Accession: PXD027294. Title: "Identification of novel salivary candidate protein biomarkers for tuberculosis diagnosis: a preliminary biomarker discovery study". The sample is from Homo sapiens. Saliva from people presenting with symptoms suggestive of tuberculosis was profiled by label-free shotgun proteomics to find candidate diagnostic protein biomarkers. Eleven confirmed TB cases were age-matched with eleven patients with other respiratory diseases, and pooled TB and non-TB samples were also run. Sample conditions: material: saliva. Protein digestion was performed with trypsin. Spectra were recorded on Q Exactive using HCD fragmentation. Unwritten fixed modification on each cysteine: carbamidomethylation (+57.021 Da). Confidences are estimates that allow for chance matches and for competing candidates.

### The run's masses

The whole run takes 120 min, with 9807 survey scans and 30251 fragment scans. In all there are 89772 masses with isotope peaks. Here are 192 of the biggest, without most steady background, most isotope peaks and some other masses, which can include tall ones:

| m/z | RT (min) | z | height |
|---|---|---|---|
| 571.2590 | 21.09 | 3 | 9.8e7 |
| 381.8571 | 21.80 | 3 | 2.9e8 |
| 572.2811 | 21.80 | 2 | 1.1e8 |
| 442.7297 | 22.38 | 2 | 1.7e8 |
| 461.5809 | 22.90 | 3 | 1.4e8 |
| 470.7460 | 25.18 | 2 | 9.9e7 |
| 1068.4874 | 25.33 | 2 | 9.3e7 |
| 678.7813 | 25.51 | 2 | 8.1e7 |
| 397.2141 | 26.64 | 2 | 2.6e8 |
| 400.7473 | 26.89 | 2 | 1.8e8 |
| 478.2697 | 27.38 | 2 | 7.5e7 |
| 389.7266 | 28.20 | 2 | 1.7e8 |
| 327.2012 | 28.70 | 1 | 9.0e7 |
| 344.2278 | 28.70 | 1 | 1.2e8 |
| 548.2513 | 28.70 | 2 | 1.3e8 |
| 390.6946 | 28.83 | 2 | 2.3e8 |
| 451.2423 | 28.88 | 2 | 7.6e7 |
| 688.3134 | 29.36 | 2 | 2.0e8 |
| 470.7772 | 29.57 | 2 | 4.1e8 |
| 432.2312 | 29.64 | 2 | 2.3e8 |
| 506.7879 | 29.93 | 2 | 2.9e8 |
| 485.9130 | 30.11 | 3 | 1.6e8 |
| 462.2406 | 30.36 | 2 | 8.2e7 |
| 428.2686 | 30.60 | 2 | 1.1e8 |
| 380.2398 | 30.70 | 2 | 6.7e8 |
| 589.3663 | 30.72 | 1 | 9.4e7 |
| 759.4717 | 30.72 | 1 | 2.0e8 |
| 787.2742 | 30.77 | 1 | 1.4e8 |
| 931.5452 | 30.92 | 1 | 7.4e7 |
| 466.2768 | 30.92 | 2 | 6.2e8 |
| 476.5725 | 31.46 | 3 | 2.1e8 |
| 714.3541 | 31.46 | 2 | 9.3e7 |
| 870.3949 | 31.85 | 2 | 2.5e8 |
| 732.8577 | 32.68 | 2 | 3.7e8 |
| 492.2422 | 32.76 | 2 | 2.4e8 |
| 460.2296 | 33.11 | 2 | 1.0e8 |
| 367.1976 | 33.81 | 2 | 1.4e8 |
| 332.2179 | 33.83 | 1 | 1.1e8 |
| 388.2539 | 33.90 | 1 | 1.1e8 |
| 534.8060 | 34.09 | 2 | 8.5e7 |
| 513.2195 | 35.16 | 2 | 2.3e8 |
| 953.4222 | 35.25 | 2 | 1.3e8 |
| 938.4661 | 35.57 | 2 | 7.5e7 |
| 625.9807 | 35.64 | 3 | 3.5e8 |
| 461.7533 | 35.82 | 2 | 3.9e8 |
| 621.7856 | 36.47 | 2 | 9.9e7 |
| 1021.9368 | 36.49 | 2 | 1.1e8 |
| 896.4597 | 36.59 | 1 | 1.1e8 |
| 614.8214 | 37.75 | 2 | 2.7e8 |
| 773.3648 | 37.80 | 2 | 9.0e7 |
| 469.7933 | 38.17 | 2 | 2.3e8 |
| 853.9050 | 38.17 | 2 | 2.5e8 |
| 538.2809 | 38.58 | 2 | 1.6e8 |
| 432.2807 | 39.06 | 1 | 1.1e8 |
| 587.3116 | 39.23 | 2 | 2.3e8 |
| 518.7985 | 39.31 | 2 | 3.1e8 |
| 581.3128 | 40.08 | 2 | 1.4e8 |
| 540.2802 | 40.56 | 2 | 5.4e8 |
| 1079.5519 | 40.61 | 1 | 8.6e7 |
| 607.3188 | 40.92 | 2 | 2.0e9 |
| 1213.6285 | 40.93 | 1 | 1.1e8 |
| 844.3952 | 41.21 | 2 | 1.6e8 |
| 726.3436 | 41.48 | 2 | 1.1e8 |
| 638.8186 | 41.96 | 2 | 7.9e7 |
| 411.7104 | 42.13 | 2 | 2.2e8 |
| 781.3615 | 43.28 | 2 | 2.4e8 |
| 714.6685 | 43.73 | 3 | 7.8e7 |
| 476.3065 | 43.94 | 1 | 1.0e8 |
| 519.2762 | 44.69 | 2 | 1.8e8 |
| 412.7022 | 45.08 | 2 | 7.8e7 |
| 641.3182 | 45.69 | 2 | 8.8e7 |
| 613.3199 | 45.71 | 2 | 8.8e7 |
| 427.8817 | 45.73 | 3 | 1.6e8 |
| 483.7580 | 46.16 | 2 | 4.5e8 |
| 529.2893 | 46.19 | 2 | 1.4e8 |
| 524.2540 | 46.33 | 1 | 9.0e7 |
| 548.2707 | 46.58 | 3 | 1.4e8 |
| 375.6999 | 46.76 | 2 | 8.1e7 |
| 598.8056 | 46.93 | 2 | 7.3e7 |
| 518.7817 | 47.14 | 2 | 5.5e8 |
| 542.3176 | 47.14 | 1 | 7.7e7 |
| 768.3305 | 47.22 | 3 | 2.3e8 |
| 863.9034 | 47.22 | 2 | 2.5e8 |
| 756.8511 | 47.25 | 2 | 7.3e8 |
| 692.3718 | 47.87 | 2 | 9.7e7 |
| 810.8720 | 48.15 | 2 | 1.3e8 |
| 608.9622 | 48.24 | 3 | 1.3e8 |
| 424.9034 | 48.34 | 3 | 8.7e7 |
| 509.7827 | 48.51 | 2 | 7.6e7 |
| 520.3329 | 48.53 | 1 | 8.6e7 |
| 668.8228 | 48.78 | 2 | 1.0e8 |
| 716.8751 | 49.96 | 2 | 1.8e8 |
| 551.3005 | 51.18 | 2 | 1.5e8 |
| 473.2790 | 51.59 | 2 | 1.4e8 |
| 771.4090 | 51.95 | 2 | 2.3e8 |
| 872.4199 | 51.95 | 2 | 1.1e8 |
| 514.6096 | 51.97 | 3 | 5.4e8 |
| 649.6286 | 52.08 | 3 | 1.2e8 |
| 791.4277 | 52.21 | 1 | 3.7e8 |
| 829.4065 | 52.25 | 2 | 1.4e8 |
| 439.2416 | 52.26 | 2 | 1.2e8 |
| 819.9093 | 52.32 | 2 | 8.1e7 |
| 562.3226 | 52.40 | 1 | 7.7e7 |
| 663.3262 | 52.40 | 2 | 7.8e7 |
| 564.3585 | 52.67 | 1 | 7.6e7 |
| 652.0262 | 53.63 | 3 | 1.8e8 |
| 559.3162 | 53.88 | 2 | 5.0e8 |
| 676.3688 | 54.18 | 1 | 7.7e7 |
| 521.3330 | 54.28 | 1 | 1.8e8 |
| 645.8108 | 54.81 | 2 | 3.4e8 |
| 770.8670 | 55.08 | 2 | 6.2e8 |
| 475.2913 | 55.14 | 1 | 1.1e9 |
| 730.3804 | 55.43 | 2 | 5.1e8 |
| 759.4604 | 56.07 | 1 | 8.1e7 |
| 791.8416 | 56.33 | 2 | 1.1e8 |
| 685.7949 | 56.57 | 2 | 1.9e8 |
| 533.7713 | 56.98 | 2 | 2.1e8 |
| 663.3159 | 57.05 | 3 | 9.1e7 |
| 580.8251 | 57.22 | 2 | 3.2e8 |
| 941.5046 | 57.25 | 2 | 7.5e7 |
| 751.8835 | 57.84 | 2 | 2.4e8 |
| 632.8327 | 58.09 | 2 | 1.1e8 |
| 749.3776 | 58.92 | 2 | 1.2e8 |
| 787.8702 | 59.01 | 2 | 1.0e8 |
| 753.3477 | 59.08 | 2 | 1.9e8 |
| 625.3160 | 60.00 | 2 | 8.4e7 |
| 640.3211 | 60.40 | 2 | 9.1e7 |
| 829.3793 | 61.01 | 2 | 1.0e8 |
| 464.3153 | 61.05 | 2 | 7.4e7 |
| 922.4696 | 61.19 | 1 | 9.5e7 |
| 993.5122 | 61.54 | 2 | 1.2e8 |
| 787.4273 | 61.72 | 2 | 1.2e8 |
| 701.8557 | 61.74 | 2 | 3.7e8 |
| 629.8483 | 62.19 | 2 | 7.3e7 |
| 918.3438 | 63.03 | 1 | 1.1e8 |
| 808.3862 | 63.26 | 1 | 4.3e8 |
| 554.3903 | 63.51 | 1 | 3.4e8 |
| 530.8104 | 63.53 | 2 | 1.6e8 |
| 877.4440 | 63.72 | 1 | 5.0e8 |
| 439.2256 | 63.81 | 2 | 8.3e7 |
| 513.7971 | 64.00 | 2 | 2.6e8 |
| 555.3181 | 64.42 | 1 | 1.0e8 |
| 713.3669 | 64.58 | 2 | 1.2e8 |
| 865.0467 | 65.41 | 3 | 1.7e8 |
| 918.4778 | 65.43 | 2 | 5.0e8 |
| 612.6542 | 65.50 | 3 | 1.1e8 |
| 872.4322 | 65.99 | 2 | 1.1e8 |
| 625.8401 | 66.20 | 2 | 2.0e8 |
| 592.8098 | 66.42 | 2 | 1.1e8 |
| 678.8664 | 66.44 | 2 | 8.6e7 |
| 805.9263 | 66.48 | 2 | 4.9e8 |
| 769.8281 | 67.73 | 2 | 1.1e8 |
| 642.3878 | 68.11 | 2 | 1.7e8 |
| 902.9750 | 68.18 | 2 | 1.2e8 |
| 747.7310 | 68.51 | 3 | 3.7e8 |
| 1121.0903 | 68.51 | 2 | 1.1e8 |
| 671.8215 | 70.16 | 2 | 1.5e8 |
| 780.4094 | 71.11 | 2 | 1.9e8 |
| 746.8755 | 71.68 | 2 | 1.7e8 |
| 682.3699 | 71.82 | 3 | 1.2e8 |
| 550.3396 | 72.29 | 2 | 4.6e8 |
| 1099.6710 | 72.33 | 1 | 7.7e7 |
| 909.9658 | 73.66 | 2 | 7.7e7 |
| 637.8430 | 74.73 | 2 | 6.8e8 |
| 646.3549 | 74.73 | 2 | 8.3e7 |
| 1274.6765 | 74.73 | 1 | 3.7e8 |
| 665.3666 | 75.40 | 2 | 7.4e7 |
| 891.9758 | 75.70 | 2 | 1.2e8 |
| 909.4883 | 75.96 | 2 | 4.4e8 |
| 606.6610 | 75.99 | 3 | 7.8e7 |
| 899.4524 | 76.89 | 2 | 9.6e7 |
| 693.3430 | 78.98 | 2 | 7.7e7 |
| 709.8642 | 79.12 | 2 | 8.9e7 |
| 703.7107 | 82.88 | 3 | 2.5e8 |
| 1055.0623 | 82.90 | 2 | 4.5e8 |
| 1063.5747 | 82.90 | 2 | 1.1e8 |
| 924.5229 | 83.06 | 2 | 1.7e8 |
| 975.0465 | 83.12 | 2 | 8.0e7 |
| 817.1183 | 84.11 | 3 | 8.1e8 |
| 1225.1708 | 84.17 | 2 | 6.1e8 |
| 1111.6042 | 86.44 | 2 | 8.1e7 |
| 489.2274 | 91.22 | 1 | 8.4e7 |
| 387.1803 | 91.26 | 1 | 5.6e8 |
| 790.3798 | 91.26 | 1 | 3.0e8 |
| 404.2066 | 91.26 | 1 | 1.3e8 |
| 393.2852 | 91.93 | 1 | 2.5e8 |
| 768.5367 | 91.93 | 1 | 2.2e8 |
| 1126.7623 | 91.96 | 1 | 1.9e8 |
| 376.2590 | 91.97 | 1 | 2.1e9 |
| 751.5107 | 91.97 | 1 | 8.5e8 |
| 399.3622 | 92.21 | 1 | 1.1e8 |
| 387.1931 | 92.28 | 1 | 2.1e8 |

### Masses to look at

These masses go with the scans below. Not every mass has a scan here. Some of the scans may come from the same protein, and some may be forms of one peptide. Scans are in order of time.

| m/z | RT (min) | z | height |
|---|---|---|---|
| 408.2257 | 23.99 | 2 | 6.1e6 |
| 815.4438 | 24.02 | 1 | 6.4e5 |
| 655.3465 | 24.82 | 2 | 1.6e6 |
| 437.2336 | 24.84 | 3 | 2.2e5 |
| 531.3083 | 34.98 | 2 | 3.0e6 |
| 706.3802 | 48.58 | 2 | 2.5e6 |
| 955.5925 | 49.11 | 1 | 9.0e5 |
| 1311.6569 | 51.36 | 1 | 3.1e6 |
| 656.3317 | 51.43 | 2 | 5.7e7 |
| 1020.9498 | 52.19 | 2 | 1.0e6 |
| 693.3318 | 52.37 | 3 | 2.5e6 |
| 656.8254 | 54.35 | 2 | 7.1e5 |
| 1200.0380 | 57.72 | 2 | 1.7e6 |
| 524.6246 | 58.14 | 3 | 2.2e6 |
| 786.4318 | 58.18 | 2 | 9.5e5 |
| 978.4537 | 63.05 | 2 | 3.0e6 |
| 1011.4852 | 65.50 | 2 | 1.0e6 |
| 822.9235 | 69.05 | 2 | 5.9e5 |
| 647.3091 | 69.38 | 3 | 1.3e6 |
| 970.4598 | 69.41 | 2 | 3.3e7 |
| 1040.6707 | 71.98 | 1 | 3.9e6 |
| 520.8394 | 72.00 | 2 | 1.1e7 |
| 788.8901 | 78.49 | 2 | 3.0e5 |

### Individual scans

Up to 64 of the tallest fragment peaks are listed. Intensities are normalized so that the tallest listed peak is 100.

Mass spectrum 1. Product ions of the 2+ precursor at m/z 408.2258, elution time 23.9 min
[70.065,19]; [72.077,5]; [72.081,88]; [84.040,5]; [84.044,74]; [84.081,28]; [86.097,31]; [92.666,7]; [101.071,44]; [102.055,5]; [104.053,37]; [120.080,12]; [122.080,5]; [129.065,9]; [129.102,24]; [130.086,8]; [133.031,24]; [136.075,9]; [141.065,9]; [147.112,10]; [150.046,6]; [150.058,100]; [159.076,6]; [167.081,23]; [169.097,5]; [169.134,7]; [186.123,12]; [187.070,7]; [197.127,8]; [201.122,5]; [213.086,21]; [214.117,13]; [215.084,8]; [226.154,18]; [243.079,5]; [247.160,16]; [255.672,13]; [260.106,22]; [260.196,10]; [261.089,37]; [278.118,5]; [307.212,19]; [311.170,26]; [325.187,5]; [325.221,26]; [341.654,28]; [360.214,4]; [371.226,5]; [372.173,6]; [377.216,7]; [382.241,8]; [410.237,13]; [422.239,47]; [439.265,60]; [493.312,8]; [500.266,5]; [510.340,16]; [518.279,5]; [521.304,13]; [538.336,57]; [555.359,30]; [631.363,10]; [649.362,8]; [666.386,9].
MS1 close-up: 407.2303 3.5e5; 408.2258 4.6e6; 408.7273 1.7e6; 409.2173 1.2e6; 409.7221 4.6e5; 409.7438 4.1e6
Peptide: KPVNVQM (0.95)
Explained peaks: 150.058 (y1), 278.118 (y2), 226.154 (b2), 325.221 (b3), 439.265 (b4), 538.336 (b5), 666.386 (b6), 260.106 (y2-H2O), 261.089 (y2-NH3), 307.212 (b3-H2O), 422.239 (b4-NH3), 521.304 (b5-NH3), 649.362 (b6-NH3), 325.187 (b6-NH3^2+), 510.340 (a5), 169.134 (internal PV-CO), 186.123 (internal VN-CO), 197.127 (internal PV), 214.117 (internal VN), 311.170 (internal PVN), 410.237 (internal PVNV), 70.065 (imm(P)), 72.081 (imm(V)), 84.044 (imm(Q-NH3)), 84.081 (imm(K-NH3)), 101.071 (imm(Q)), 104.053 (imm(M))

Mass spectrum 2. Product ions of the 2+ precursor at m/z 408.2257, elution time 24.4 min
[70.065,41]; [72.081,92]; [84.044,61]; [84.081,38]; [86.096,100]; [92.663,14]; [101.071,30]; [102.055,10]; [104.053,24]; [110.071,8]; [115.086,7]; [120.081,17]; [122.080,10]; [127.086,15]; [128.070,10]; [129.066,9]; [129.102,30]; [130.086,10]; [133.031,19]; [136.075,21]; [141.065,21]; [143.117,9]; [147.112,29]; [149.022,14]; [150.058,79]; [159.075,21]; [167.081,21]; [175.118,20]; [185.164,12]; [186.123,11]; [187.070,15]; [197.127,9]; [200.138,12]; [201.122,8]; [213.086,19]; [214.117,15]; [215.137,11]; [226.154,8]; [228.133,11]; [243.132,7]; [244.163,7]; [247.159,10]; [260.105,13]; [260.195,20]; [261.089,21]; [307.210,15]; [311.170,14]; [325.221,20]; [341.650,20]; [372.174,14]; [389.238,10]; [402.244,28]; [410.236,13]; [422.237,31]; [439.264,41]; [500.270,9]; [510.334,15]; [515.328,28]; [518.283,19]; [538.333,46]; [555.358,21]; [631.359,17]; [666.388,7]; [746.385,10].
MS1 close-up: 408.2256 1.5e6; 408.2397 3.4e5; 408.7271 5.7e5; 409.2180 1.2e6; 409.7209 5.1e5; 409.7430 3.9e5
Same precursor as scan 1. The peaks in common include that scan's b2, b3, b4, b5, b6 and y1.
Peptide: KPVNVQM (0.95)
Explained peaks: 150.058 (y1), 226.154 (b2), 325.221 (b3), 439.264 (b4), 538.333 (b5), 666.388 (b6), 260.105 (y2-H2O), 261.089 (y2-NH3), 307.210 (b3-H2O), 422.237 (b4-NH3), 510.334 (a5), 311.170 (internal PVN), 410.236 (internal PVNV), 70.065 (imm(P)), 72.081 (imm(V)), 84.044 (imm(Q-NH3)), 84.081 (imm(K-NH3)), 101.071 (imm(Q)), 104.053 (imm(M))

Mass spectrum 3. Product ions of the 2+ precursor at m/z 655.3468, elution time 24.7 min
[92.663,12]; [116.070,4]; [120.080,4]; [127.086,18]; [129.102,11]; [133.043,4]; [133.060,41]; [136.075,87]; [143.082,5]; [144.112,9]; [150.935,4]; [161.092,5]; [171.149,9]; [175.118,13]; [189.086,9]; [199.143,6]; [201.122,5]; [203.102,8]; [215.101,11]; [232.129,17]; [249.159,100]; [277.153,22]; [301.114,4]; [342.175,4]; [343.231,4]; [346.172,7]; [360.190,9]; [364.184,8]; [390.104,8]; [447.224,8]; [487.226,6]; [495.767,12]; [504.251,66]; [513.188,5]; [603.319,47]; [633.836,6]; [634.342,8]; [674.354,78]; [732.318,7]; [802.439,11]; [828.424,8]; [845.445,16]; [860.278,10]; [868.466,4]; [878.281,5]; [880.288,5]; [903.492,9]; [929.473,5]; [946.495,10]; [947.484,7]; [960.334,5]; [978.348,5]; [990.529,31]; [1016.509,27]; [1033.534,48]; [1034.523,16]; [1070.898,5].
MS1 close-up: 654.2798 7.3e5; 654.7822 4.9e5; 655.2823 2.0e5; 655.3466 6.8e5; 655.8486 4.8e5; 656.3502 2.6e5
Peptide: YISTK[Carbamyl]AVGSNAR (0.90)
Explained peaks: 175.118 (y1), 360.190 (y3), 447.224 (y4), 504.251 (y5), 603.319 (y6), 674.354 (y7), 845.445 (y8), 946.495 (y9), 1033.534 (y10), 277.153 (b2), 364.184 (b3), 487.226 (y5-NH3), 828.424 (y8-NH3), 929.473 (y9-NH3), 1016.509 (y10-NH3), 346.172 (b3-H2O), 249.159 (a2), 161.092 (internal ST-CO), 189.086 (internal ST), 201.122 (internal IS), 136.075 (imm(Y))

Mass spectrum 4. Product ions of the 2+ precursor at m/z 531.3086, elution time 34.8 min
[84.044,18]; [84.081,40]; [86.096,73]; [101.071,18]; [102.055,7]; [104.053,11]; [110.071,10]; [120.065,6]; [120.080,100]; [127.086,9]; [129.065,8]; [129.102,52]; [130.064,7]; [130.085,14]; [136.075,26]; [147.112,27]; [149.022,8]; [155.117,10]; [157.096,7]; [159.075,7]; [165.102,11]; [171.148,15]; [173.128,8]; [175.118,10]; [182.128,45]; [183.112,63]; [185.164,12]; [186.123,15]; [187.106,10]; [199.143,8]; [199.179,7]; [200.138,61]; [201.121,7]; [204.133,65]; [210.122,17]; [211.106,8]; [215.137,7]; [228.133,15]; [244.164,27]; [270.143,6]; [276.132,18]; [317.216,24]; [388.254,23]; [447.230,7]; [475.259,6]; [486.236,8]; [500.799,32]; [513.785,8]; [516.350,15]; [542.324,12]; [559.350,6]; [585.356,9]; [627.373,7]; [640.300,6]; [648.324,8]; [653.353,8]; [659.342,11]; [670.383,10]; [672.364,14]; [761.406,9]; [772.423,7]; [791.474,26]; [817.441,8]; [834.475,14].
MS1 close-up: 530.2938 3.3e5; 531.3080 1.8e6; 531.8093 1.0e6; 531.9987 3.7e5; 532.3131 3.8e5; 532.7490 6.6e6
Peptide: QVFQK[Carbamyl]ALGK (0.90)
Explained peaks: 147.112 (y1), 204.133 (y2), 317.216 (y3), 388.254 (y4), 559.350 (y5), 834.475 (y7), 228.133 (b2), 129.102 (y1-H2O), 130.085 (y1-NH3), 186.123 (y2-H2O), 187.106 (y2-NH3), 542.324 (y5-NH3), 670.383 (y6-NH3), 210.122 (b2-H2O), 211.106 (b2-NH3), 486.236 (b4-NH3), 101.071 (a1), 200.138 (a2), 276.132 (internal FQ), 447.230 (internal FQK[Carbamyl]), 84.044 (imm(Q-NH3)), 84.081 (imm(K-NH3)), 86.096 (imm(L/I)), 120.080 (imm(F))

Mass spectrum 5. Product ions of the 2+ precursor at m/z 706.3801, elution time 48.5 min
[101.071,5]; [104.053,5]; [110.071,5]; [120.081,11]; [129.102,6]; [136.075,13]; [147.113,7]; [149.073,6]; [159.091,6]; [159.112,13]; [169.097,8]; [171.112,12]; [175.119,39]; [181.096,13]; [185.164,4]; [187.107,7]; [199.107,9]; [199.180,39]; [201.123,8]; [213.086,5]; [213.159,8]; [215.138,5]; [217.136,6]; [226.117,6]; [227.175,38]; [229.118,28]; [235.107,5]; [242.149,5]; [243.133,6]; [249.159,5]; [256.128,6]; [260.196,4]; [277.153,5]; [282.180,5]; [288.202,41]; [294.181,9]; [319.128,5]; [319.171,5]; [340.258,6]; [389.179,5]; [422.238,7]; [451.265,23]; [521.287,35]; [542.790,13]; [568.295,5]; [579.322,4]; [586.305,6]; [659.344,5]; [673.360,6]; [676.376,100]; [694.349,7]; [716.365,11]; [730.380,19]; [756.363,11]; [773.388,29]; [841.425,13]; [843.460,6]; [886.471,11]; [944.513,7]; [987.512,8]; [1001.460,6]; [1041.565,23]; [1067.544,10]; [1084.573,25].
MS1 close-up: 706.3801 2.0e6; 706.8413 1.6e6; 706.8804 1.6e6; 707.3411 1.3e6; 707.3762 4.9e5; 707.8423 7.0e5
Peptide: IDVPTLGPK[Carbamyl]EGSR (0.80)
Explained peaks: 175.119 (y1), 319.171 (y3), 716.365 (y6), 773.388 (y7), 886.471 (y8), 987.512 (y9), 1084.573 (y10), 542.790 (y10^2+), 229.118 (b2), 756.363 (y7-NH3), 1067.544 (y10-NH3), 201.123 (a2)

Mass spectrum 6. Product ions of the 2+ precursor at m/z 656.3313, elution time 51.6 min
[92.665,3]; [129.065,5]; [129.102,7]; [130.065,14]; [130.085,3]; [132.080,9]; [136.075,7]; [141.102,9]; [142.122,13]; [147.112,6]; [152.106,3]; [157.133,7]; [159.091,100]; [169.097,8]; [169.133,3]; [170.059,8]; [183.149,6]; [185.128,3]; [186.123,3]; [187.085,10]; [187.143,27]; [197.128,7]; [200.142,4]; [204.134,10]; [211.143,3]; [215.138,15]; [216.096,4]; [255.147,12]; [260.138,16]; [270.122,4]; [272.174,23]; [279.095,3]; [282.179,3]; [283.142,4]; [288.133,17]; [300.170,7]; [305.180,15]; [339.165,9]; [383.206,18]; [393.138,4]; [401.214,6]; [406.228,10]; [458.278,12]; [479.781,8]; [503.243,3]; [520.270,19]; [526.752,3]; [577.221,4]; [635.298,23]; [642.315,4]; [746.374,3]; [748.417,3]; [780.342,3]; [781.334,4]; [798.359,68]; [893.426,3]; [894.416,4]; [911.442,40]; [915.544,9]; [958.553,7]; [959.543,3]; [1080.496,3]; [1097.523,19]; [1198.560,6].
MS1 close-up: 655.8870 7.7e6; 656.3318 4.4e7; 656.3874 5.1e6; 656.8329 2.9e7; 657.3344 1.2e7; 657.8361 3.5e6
Peptide: ITWLYDNTTGK (0.99)
Explained peaks: 147.112 (y1), 204.134 (y2), 305.180 (y3), 406.228 (y4), 520.270 (y5), 635.298 (y6), 798.359 (y7), 911.442 (y8), 1097.523 (y9), 1198.560 (y10), 215.138 (b2), 401.214 (b3), 129.102 (y1-H2O), 130.085 (y1-NH3), 186.123 (y2-H2O), 503.243 (y5-NH3), 780.342 (y7-H2O), 781.334 (y7-NH3), 893.426 (y8-H2O), 894.416 (y8-NH3), 1080.496 (y9-NH3), 197.128 (b2-H2O), 383.206 (b3-H2O), 187.143 (a2), 216.096 (internal NT), 260.138 (internal TW-CO), 270.122 (internal TW-H2O), 272.174 (internal WL-CO), 279.095 (internal YD), 288.133 (internal TW), 300.170 (internal WL), 393.138 (internal YDN), 136.075 (imm(Y)), 159.091 (imm(W))

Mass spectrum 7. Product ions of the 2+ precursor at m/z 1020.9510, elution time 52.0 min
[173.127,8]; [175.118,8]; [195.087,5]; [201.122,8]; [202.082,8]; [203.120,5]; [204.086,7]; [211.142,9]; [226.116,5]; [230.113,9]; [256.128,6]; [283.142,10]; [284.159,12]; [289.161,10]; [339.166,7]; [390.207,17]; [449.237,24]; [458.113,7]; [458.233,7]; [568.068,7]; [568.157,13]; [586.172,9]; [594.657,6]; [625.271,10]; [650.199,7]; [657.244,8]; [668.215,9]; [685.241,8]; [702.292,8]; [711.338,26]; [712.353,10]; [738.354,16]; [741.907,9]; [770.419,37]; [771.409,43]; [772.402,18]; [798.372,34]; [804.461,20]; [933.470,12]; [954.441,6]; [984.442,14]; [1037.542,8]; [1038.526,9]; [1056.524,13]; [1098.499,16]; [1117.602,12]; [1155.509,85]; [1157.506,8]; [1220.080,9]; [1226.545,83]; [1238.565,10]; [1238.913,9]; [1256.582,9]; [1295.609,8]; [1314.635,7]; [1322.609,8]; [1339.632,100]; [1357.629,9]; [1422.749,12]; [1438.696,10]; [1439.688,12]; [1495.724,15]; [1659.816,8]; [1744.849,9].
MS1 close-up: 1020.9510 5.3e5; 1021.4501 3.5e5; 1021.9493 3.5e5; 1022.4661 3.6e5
Peptide: SNDDNGVLAGNWSGTYTGGR (0.99)
Explained peaks: 175.118 (y1), 289.161 (y3), 390.207 (y4), 711.338 (y7), 798.372 (y8), 984.442 (y9), 1098.499 (y10), 1155.509 (y11), 1226.545 (y12), 1339.632 (y13), 1438.696 (y14), 1495.724 (y15), 202.082 (b2), 1322.609 (y13-NH3), 586.172 (b6-NH3), 685.241 (b7-NH3), 1439.688 (y14 isotope)

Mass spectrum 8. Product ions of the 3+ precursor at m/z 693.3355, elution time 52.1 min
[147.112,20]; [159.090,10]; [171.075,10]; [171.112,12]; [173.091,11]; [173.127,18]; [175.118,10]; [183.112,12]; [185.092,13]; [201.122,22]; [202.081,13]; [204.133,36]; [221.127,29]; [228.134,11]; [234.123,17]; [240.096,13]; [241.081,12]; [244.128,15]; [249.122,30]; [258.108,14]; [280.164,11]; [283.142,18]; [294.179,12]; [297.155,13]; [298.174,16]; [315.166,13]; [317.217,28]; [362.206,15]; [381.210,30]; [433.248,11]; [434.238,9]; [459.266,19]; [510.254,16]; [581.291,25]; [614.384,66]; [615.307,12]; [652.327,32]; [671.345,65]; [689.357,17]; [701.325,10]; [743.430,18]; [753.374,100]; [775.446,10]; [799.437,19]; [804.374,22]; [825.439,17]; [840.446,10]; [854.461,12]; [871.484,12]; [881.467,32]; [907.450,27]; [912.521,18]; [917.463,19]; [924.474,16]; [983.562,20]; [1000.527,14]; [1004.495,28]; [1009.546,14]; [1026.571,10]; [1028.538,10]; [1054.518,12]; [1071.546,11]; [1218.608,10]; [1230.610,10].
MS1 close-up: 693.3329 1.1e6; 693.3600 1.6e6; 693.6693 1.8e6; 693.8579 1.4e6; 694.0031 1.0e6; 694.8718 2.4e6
Peptide: AATSSMGLETEEQEPSIIGK (0.90)
Explained peaks: 147.112 (y1), 204.133 (y2), 317.217 (y3), 614.384 (y6), 743.430 (y7), 871.484 (y8), 1000.527 (y9), 1230.610 (y11), 244.128 (b3), 854.461 (y8-NH3), 701.325 (b8-H2O)

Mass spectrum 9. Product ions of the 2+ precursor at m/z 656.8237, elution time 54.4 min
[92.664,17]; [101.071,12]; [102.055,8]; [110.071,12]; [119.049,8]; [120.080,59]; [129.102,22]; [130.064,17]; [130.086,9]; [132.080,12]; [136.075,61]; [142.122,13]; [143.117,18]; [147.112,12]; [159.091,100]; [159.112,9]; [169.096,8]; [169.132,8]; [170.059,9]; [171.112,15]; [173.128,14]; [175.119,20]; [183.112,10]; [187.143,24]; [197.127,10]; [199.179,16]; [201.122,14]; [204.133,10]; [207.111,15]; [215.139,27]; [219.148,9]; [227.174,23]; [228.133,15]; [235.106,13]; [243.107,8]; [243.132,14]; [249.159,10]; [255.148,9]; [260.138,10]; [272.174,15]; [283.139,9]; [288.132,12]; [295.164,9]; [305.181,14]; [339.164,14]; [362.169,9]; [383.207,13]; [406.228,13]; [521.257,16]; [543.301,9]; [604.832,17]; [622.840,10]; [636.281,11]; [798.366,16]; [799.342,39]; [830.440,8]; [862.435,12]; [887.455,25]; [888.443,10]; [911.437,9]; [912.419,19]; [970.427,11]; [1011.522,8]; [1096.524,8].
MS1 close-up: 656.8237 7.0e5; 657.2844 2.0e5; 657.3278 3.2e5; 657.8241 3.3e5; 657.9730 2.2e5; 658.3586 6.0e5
Compared with scan 6, this peptide measures about 0.98 Da heavier. Recurring here: that scan's b2, y1, y2, y3 and y4. Shifted by that mass: that scan's y5 to 521.257, y6 to 636.281, y7 to 799.342, y8 to 912.419.
Peptide: ITWLYDN[Deamidated]TTGK (0.99)
Explained peaks: 147.112 (y1), 204.133 (y2), 305.181 (y3), 406.228 (y4), 521.257 (y5), 636.281 (y6), 799.342 (y7), 912.419 (y8), 215.139 (b2), 129.102 (y1-H2O), 130.086 (y1-NH3), 197.127 (b2-H2O), 383.207 (b3-H2O), 187.143 (a2), 136.075 (imm(Y)), 159.091 (imm(W))

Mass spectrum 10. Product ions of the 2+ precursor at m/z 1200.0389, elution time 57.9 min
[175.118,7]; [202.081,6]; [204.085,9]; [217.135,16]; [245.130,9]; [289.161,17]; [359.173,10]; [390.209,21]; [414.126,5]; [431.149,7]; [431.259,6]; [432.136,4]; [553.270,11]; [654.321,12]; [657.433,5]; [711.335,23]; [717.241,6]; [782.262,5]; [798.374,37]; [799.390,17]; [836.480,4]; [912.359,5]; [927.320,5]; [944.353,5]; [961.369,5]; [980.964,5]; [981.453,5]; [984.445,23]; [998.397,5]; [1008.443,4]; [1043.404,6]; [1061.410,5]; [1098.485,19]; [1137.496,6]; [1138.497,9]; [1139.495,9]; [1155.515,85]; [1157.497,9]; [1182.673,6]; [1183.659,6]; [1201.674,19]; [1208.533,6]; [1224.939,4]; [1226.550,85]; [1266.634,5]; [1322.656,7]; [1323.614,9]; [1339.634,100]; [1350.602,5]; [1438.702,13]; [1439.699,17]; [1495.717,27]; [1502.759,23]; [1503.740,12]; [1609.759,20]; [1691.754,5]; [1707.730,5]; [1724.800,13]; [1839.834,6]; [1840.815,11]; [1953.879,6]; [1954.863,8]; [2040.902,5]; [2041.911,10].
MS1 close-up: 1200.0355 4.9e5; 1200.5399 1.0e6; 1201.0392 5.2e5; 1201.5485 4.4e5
Relative to scan 7, this peptide measures about 358.18 Da heavier. Recurring here: scan 7's y8, y9, y10, y11, y12, y13, y14 and y15.
Peptide: MINSNDDNGVLAGNWSGTYTGGR (0.99)
Explained peaks: 175.118 (y1), 289.161 (y3), 390.209 (y4), 553.270 (y5), 654.321 (y6), 711.335 (y7), 798.374 (y8), 984.445 (y9), 1098.485 (y10), 1155.515 (y11), 1226.550 (y12), 1339.634 (y13), 1438.702 (y14), 1495.717 (y15), 1609.759 (y16), 1724.800 (y17), 1839.834 (y18), 1953.879 (y19), 2040.902 (y20), 245.130 (b2), 359.173 (b3), 961.369 (b9), 1137.496 (y11-H2O), 1138.497 (y11-NH3), 1208.533 (y12-H2O), 944.353 (b9-NH3), 1043.404 (b10-NH3), 217.135 (a2), 202.081 (internal NS), 431.149 (internal NSND), 432.136 (internal SNDD), 1139.495 (y11-NH3 isotope), 1439.699 (y14 isotope), 2041.911 (y20 isotope)

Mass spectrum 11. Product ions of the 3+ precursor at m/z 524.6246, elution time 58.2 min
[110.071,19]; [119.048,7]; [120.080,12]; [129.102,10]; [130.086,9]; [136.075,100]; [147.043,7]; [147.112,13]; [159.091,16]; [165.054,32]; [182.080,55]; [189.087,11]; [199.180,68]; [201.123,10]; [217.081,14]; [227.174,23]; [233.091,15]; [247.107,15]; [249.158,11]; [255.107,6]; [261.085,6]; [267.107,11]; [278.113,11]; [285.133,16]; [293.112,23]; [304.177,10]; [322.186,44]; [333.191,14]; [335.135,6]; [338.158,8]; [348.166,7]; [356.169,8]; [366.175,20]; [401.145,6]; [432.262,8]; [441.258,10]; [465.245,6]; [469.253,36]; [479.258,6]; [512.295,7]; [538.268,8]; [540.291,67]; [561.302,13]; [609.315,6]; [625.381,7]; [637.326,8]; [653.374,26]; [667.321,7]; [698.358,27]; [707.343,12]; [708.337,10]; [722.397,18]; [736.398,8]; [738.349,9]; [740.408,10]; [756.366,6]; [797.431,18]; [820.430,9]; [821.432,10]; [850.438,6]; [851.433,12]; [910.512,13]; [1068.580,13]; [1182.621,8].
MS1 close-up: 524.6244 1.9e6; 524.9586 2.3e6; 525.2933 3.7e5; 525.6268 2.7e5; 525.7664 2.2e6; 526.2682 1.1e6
Peptide: IIYNGTLVHEVWK (0.99)
Explained peaks: 147.112 (y1), 333.191 (y2), 432.262 (y3), 698.358 (y5), 797.431 (y6), 910.512 (y7), 1068.580 (y9), 1182.621 (y10), 227.174 (b2), 561.302 (b5), 129.102 (y1-H2O), 130.086 (y1-NH3), 199.180 (a2), 335.135 (internal YNG), 348.166 (internal VHE-H2O), 366.175 (internal VHE), 465.245 (internal VHEV), 479.258 (internal LVHE), 110.071 (imm(H)), 136.075 (imm(Y)), 159.091 (imm(W))

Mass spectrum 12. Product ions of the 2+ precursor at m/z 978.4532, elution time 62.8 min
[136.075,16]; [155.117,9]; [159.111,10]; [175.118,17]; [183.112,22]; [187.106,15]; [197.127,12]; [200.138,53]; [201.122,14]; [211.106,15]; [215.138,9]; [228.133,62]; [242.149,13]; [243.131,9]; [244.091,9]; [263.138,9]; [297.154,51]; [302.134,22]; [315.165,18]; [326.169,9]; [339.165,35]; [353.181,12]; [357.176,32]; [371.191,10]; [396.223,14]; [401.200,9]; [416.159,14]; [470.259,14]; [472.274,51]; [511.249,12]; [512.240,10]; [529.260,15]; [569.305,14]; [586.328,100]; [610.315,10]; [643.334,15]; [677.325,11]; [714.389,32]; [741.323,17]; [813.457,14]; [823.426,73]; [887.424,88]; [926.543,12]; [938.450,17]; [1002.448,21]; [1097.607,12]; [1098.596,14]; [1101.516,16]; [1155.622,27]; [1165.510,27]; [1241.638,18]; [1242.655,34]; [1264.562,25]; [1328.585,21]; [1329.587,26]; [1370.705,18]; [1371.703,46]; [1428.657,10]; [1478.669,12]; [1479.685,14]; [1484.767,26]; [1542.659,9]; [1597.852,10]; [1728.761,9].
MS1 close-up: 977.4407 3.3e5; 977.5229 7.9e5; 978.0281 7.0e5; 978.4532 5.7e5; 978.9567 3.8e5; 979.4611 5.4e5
Peptide: NLSVDVYYDPM[Oxidation]GNPLDK (0.99)
Explained peaks: 472.274 (y4), 586.328 (y5), 643.334 (y6), 887.424 (y8), 1002.448 (y9), 1165.510 (y10), 1328.585 (y11), 1542.659 (y13), 1728.761 (y15), 228.133 (b2), 315.165 (b3), 529.260 (b5), 823.426 (y8-CH4SO), 938.450 (y9-CH4SO), 1101.516 (y10-CH4SO), 1478.669 (y13-CH4SO), 211.106 (b2-NH3), 297.154 (b3-H2O), 396.223 (b4-H2O), 511.249 (b5-H2O), 512.240 (b5-NH3), 610.315 (b6-H2O), 200.138 (a2), 159.111 (internal SV-CO), 183.112 (internal LS-H2O), 187.106 (internal SV), 201.122 (internal LS), 263.138 (internal VY), 302.134 (internal SVD), 326.169 (internal PLD), 401.200 (internal SVDV), 416.159 (internal PM[Oxidation]GN), 136.075 (imm(Y)), 1329.587 (y11 isotope)

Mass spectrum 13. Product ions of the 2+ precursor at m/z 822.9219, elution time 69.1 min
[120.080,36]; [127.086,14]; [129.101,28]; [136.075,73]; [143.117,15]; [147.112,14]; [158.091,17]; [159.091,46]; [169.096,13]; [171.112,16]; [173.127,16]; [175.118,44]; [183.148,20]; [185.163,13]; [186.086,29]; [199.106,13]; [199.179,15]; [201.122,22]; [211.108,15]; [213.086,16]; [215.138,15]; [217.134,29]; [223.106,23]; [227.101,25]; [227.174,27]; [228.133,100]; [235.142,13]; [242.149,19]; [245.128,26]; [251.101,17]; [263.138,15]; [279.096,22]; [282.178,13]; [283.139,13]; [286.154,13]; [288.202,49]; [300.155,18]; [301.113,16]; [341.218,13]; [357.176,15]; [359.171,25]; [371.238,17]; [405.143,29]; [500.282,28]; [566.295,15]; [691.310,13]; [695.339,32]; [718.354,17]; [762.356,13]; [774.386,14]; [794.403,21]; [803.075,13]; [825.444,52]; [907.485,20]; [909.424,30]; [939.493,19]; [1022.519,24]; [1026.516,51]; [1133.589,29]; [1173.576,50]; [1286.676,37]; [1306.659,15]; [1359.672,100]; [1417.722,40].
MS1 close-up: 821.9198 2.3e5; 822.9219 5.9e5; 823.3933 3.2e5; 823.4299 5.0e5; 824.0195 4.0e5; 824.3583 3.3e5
Peptide: VQMLFSNPLDEPVR (0.99)
Explained peaks: 175.118 (y1), 371.238 (y3), 500.282 (y4), 825.444 (y7), 939.493 (y8), 1026.516 (y9), 1173.576 (y10), 1286.676 (y11), 1417.722 (y12), 228.133 (b2), 359.171 (b3), 158.091 (y1-NH3), 211.108 (b2-NH3), 120.080 (imm(F))

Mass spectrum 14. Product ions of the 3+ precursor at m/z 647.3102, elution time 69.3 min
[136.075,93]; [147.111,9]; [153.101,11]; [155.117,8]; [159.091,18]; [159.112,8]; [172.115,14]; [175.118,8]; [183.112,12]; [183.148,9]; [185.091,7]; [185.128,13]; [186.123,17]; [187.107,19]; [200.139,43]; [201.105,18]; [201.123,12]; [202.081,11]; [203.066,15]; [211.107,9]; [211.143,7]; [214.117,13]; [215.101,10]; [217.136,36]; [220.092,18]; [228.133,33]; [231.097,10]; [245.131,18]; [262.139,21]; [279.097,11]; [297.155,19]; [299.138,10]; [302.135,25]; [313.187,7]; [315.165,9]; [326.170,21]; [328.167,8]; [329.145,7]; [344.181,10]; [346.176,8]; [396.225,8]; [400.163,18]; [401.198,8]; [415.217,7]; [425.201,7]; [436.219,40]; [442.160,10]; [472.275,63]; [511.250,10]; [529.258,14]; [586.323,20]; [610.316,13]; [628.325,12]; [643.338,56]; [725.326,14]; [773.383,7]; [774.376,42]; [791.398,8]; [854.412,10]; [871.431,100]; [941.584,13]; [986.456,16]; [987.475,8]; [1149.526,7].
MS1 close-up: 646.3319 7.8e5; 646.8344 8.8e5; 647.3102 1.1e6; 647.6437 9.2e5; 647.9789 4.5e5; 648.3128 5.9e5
Relative to scan 12, the neutral mass is about 15.98 Da lighter. Shared peaks include that scan's b2, b3, b5, y4, y5 and y6. Moved by the same mass: that scan's y8 to 871.431, y9 to 986.456, y10 to 1149.526.
Peptide: NLSVDVYYDPMGNPLDK (0.99)
Explained peaks: 147.111 (y1), 262.139 (y2), 472.275 (y4), 586.323 (y5), 643.338 (y6), 774.376 (y7), 871.431 (y8), 436.219 (y8^2+), 986.456 (y9), 1149.526 (y10), 228.133 (b2), 315.165 (b3), 529.258 (b5), 628.325 (b6), 791.398 (b7), 854.412 (y8-NH3), 211.107 (b2-NH3), 297.155 (b3-H2O), 396.225 (b4-H2O), 511.250 (b5-H2O), 610.316 (b6-H2O), 773.383 (b7-H2O), 200.139 (a2), 159.112 (internal SV-CO), 183.112 (internal LS-H2O), 183.148 (internal PL-CO), 187.107 (internal SV), 201.123 (internal LS), 211.143 (internal PL), 215.101 (internal VD), 279.097 (internal YD), 302.135 (internal SVD), 326.170 (internal PLD), 400.163 (internal PMGN), 401.198 (internal SVDV), 415.217 (internal LSVD), 442.160 (internal YYD), 136.075 (imm(Y))

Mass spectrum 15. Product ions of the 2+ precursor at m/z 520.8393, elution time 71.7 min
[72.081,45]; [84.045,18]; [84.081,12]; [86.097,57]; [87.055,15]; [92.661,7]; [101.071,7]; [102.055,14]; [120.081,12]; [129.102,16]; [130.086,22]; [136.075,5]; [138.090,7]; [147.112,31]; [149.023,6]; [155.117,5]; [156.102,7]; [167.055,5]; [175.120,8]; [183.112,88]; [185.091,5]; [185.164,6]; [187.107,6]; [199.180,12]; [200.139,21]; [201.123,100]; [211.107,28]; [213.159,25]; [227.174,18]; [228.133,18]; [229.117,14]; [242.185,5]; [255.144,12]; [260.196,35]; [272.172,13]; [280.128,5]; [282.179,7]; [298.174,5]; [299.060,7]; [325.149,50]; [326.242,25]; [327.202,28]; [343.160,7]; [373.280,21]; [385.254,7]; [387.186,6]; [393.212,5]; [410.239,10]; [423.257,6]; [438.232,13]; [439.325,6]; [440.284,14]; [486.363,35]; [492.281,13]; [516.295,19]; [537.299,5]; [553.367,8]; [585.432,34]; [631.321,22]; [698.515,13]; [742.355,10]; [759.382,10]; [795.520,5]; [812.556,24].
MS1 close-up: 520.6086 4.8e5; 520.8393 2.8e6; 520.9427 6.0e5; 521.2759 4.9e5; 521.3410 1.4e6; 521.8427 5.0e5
Peptide: EVNLVLLLK (0.99)
Explained peaks: 147.112 (y1), 260.196 (y2), 373.280 (y3), 486.363 (y4), 585.432 (y5), 698.515 (y6), 812.556 (y7), 229.117 (b2), 343.160 (b3), 129.102 (y1-H2O), 130.086 (y1-NH3), 242.185 (y2-H2O), 211.107 (b2-H2O), 325.149 (b3-H2O), 438.232 (b4-H2O), 537.299 (b5-H2O), 102.055 (a1), 201.123 (a2), 185.164 (internal LV-CO), 199.180 (internal LL-CO), 200.139 (internal NL-CO), 213.159 (internal LV), 227.174 (internal LL), 228.133 (internal NL), 326.242 (internal LVL), 327.202 (internal VNL), 439.325 (internal LVLL), 440.284 (internal NLVL), 72.081 (imm(V)), 84.045 (imm(E-H2O)), 84.081 (imm(K-NH3)), 86.097 (imm(L/I)), 87.055 (imm(N))
Further peaks fit a co-eluting peptide: TTLTGLDVQDMLPR (3+), giving 175.120 (y1), 272.172 (y2), 385.254 (y3), 516.295 (y4), 631.321 (y5), 759.382 (y6)

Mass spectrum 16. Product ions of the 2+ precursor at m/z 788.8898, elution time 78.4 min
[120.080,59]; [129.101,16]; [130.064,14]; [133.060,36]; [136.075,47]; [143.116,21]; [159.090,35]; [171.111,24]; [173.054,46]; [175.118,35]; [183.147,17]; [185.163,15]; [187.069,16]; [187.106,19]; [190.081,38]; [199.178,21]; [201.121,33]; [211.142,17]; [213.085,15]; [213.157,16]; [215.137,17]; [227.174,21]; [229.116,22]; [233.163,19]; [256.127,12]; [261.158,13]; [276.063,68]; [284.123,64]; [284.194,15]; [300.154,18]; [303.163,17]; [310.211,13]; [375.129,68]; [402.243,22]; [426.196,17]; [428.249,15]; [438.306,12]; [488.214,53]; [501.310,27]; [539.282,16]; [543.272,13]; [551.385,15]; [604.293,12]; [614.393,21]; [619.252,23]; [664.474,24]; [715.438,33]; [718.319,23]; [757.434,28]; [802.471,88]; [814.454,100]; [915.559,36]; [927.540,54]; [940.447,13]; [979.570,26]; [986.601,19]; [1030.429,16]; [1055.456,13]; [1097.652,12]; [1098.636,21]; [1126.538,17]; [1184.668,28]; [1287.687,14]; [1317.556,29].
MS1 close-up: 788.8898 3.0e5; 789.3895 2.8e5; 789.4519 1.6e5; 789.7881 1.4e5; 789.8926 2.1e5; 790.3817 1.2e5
Peptide: DCVLMVEGSGLLLGN (0.99)
Explained peaks: 133.060 (y1), 190.081 (y2), 303.163 (y3), 276.063 (b2), 375.129 (b3), 488.214 (b4), 619.252 (b5), 718.319 (b6), 173.054 (y2-NH3), 1030.429 (b10-H2O), 284.194 (internal GLL)

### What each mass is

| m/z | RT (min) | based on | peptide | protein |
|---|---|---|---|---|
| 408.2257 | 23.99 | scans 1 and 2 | KPVNVQM | TGM3 |
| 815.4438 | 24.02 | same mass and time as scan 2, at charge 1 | KPVNVQM | TGM3 |
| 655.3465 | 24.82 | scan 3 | YISTK[Carbamyl]AVGSNAR | TGM3 |
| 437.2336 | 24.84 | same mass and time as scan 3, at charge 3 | YISTK[Carbamyl]AVGSNAR | TGM3 |
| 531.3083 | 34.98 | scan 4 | QVFQK[Carbamyl]ALGK | TGM3 |
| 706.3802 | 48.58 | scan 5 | IDVPTLGPK[Carbamyl]EGSR (uncertain) | TGM3, if the peptide is right |
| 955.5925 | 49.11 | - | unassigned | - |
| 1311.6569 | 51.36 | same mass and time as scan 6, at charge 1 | ITWLYDNTTGK | TGM3 |
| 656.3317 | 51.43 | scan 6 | ITWLYDNTTGK | TGM3 |
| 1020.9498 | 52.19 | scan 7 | SNDDNGVLAGNWSGTYTGGR | TGM3 |
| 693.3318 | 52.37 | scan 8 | AATSSMGLETEEQEPSIIGK | TGM3 |
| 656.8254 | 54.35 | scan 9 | ITWLYDN[Deamidated]TTGK | TGM3 |
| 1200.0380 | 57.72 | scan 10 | MINSNDDNGVLAGNWSGTYTGGR | TGM3 |
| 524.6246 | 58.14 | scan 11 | IIYNGTLVHEVWK | TGM3 |
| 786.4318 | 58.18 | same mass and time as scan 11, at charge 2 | IIYNGTLVHEVWK | TGM3 |
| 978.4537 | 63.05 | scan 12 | NLSVDVYYDPM[Oxidation]GNPLDK | TGM3 |
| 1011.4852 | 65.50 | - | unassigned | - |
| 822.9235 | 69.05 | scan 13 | VQMLFSNPLDEPVR | TGM3 |
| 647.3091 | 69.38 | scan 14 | NLSVDVYYDPMGNPLDK | TGM3 |
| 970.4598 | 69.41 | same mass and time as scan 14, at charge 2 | NLSVDVYYDPMGNPLDK | TGM3 |
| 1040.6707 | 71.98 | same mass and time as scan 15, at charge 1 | EVNLVLLLK | TGM3 |
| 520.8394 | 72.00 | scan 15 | EVNLVLLLK | TGM3 |
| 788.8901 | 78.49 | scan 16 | DCVLMVEGSGLLLGN | TGM3 |

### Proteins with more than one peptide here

- Scans 1, 2, 3, 4, 6, 7, 8, 9, 10, 11, 12, 13, 14, 15 and 16: 12 peptides of Protein-glutamine gamma-glutamyltransferase E (TGM3, Q08188). These scans cover residues 223-245, 306-322, 398-408, 422-433, 451-459, 467-486, 498-506, 524-536 and 609-641 of its 693 residues. Scan 5 may belong here too.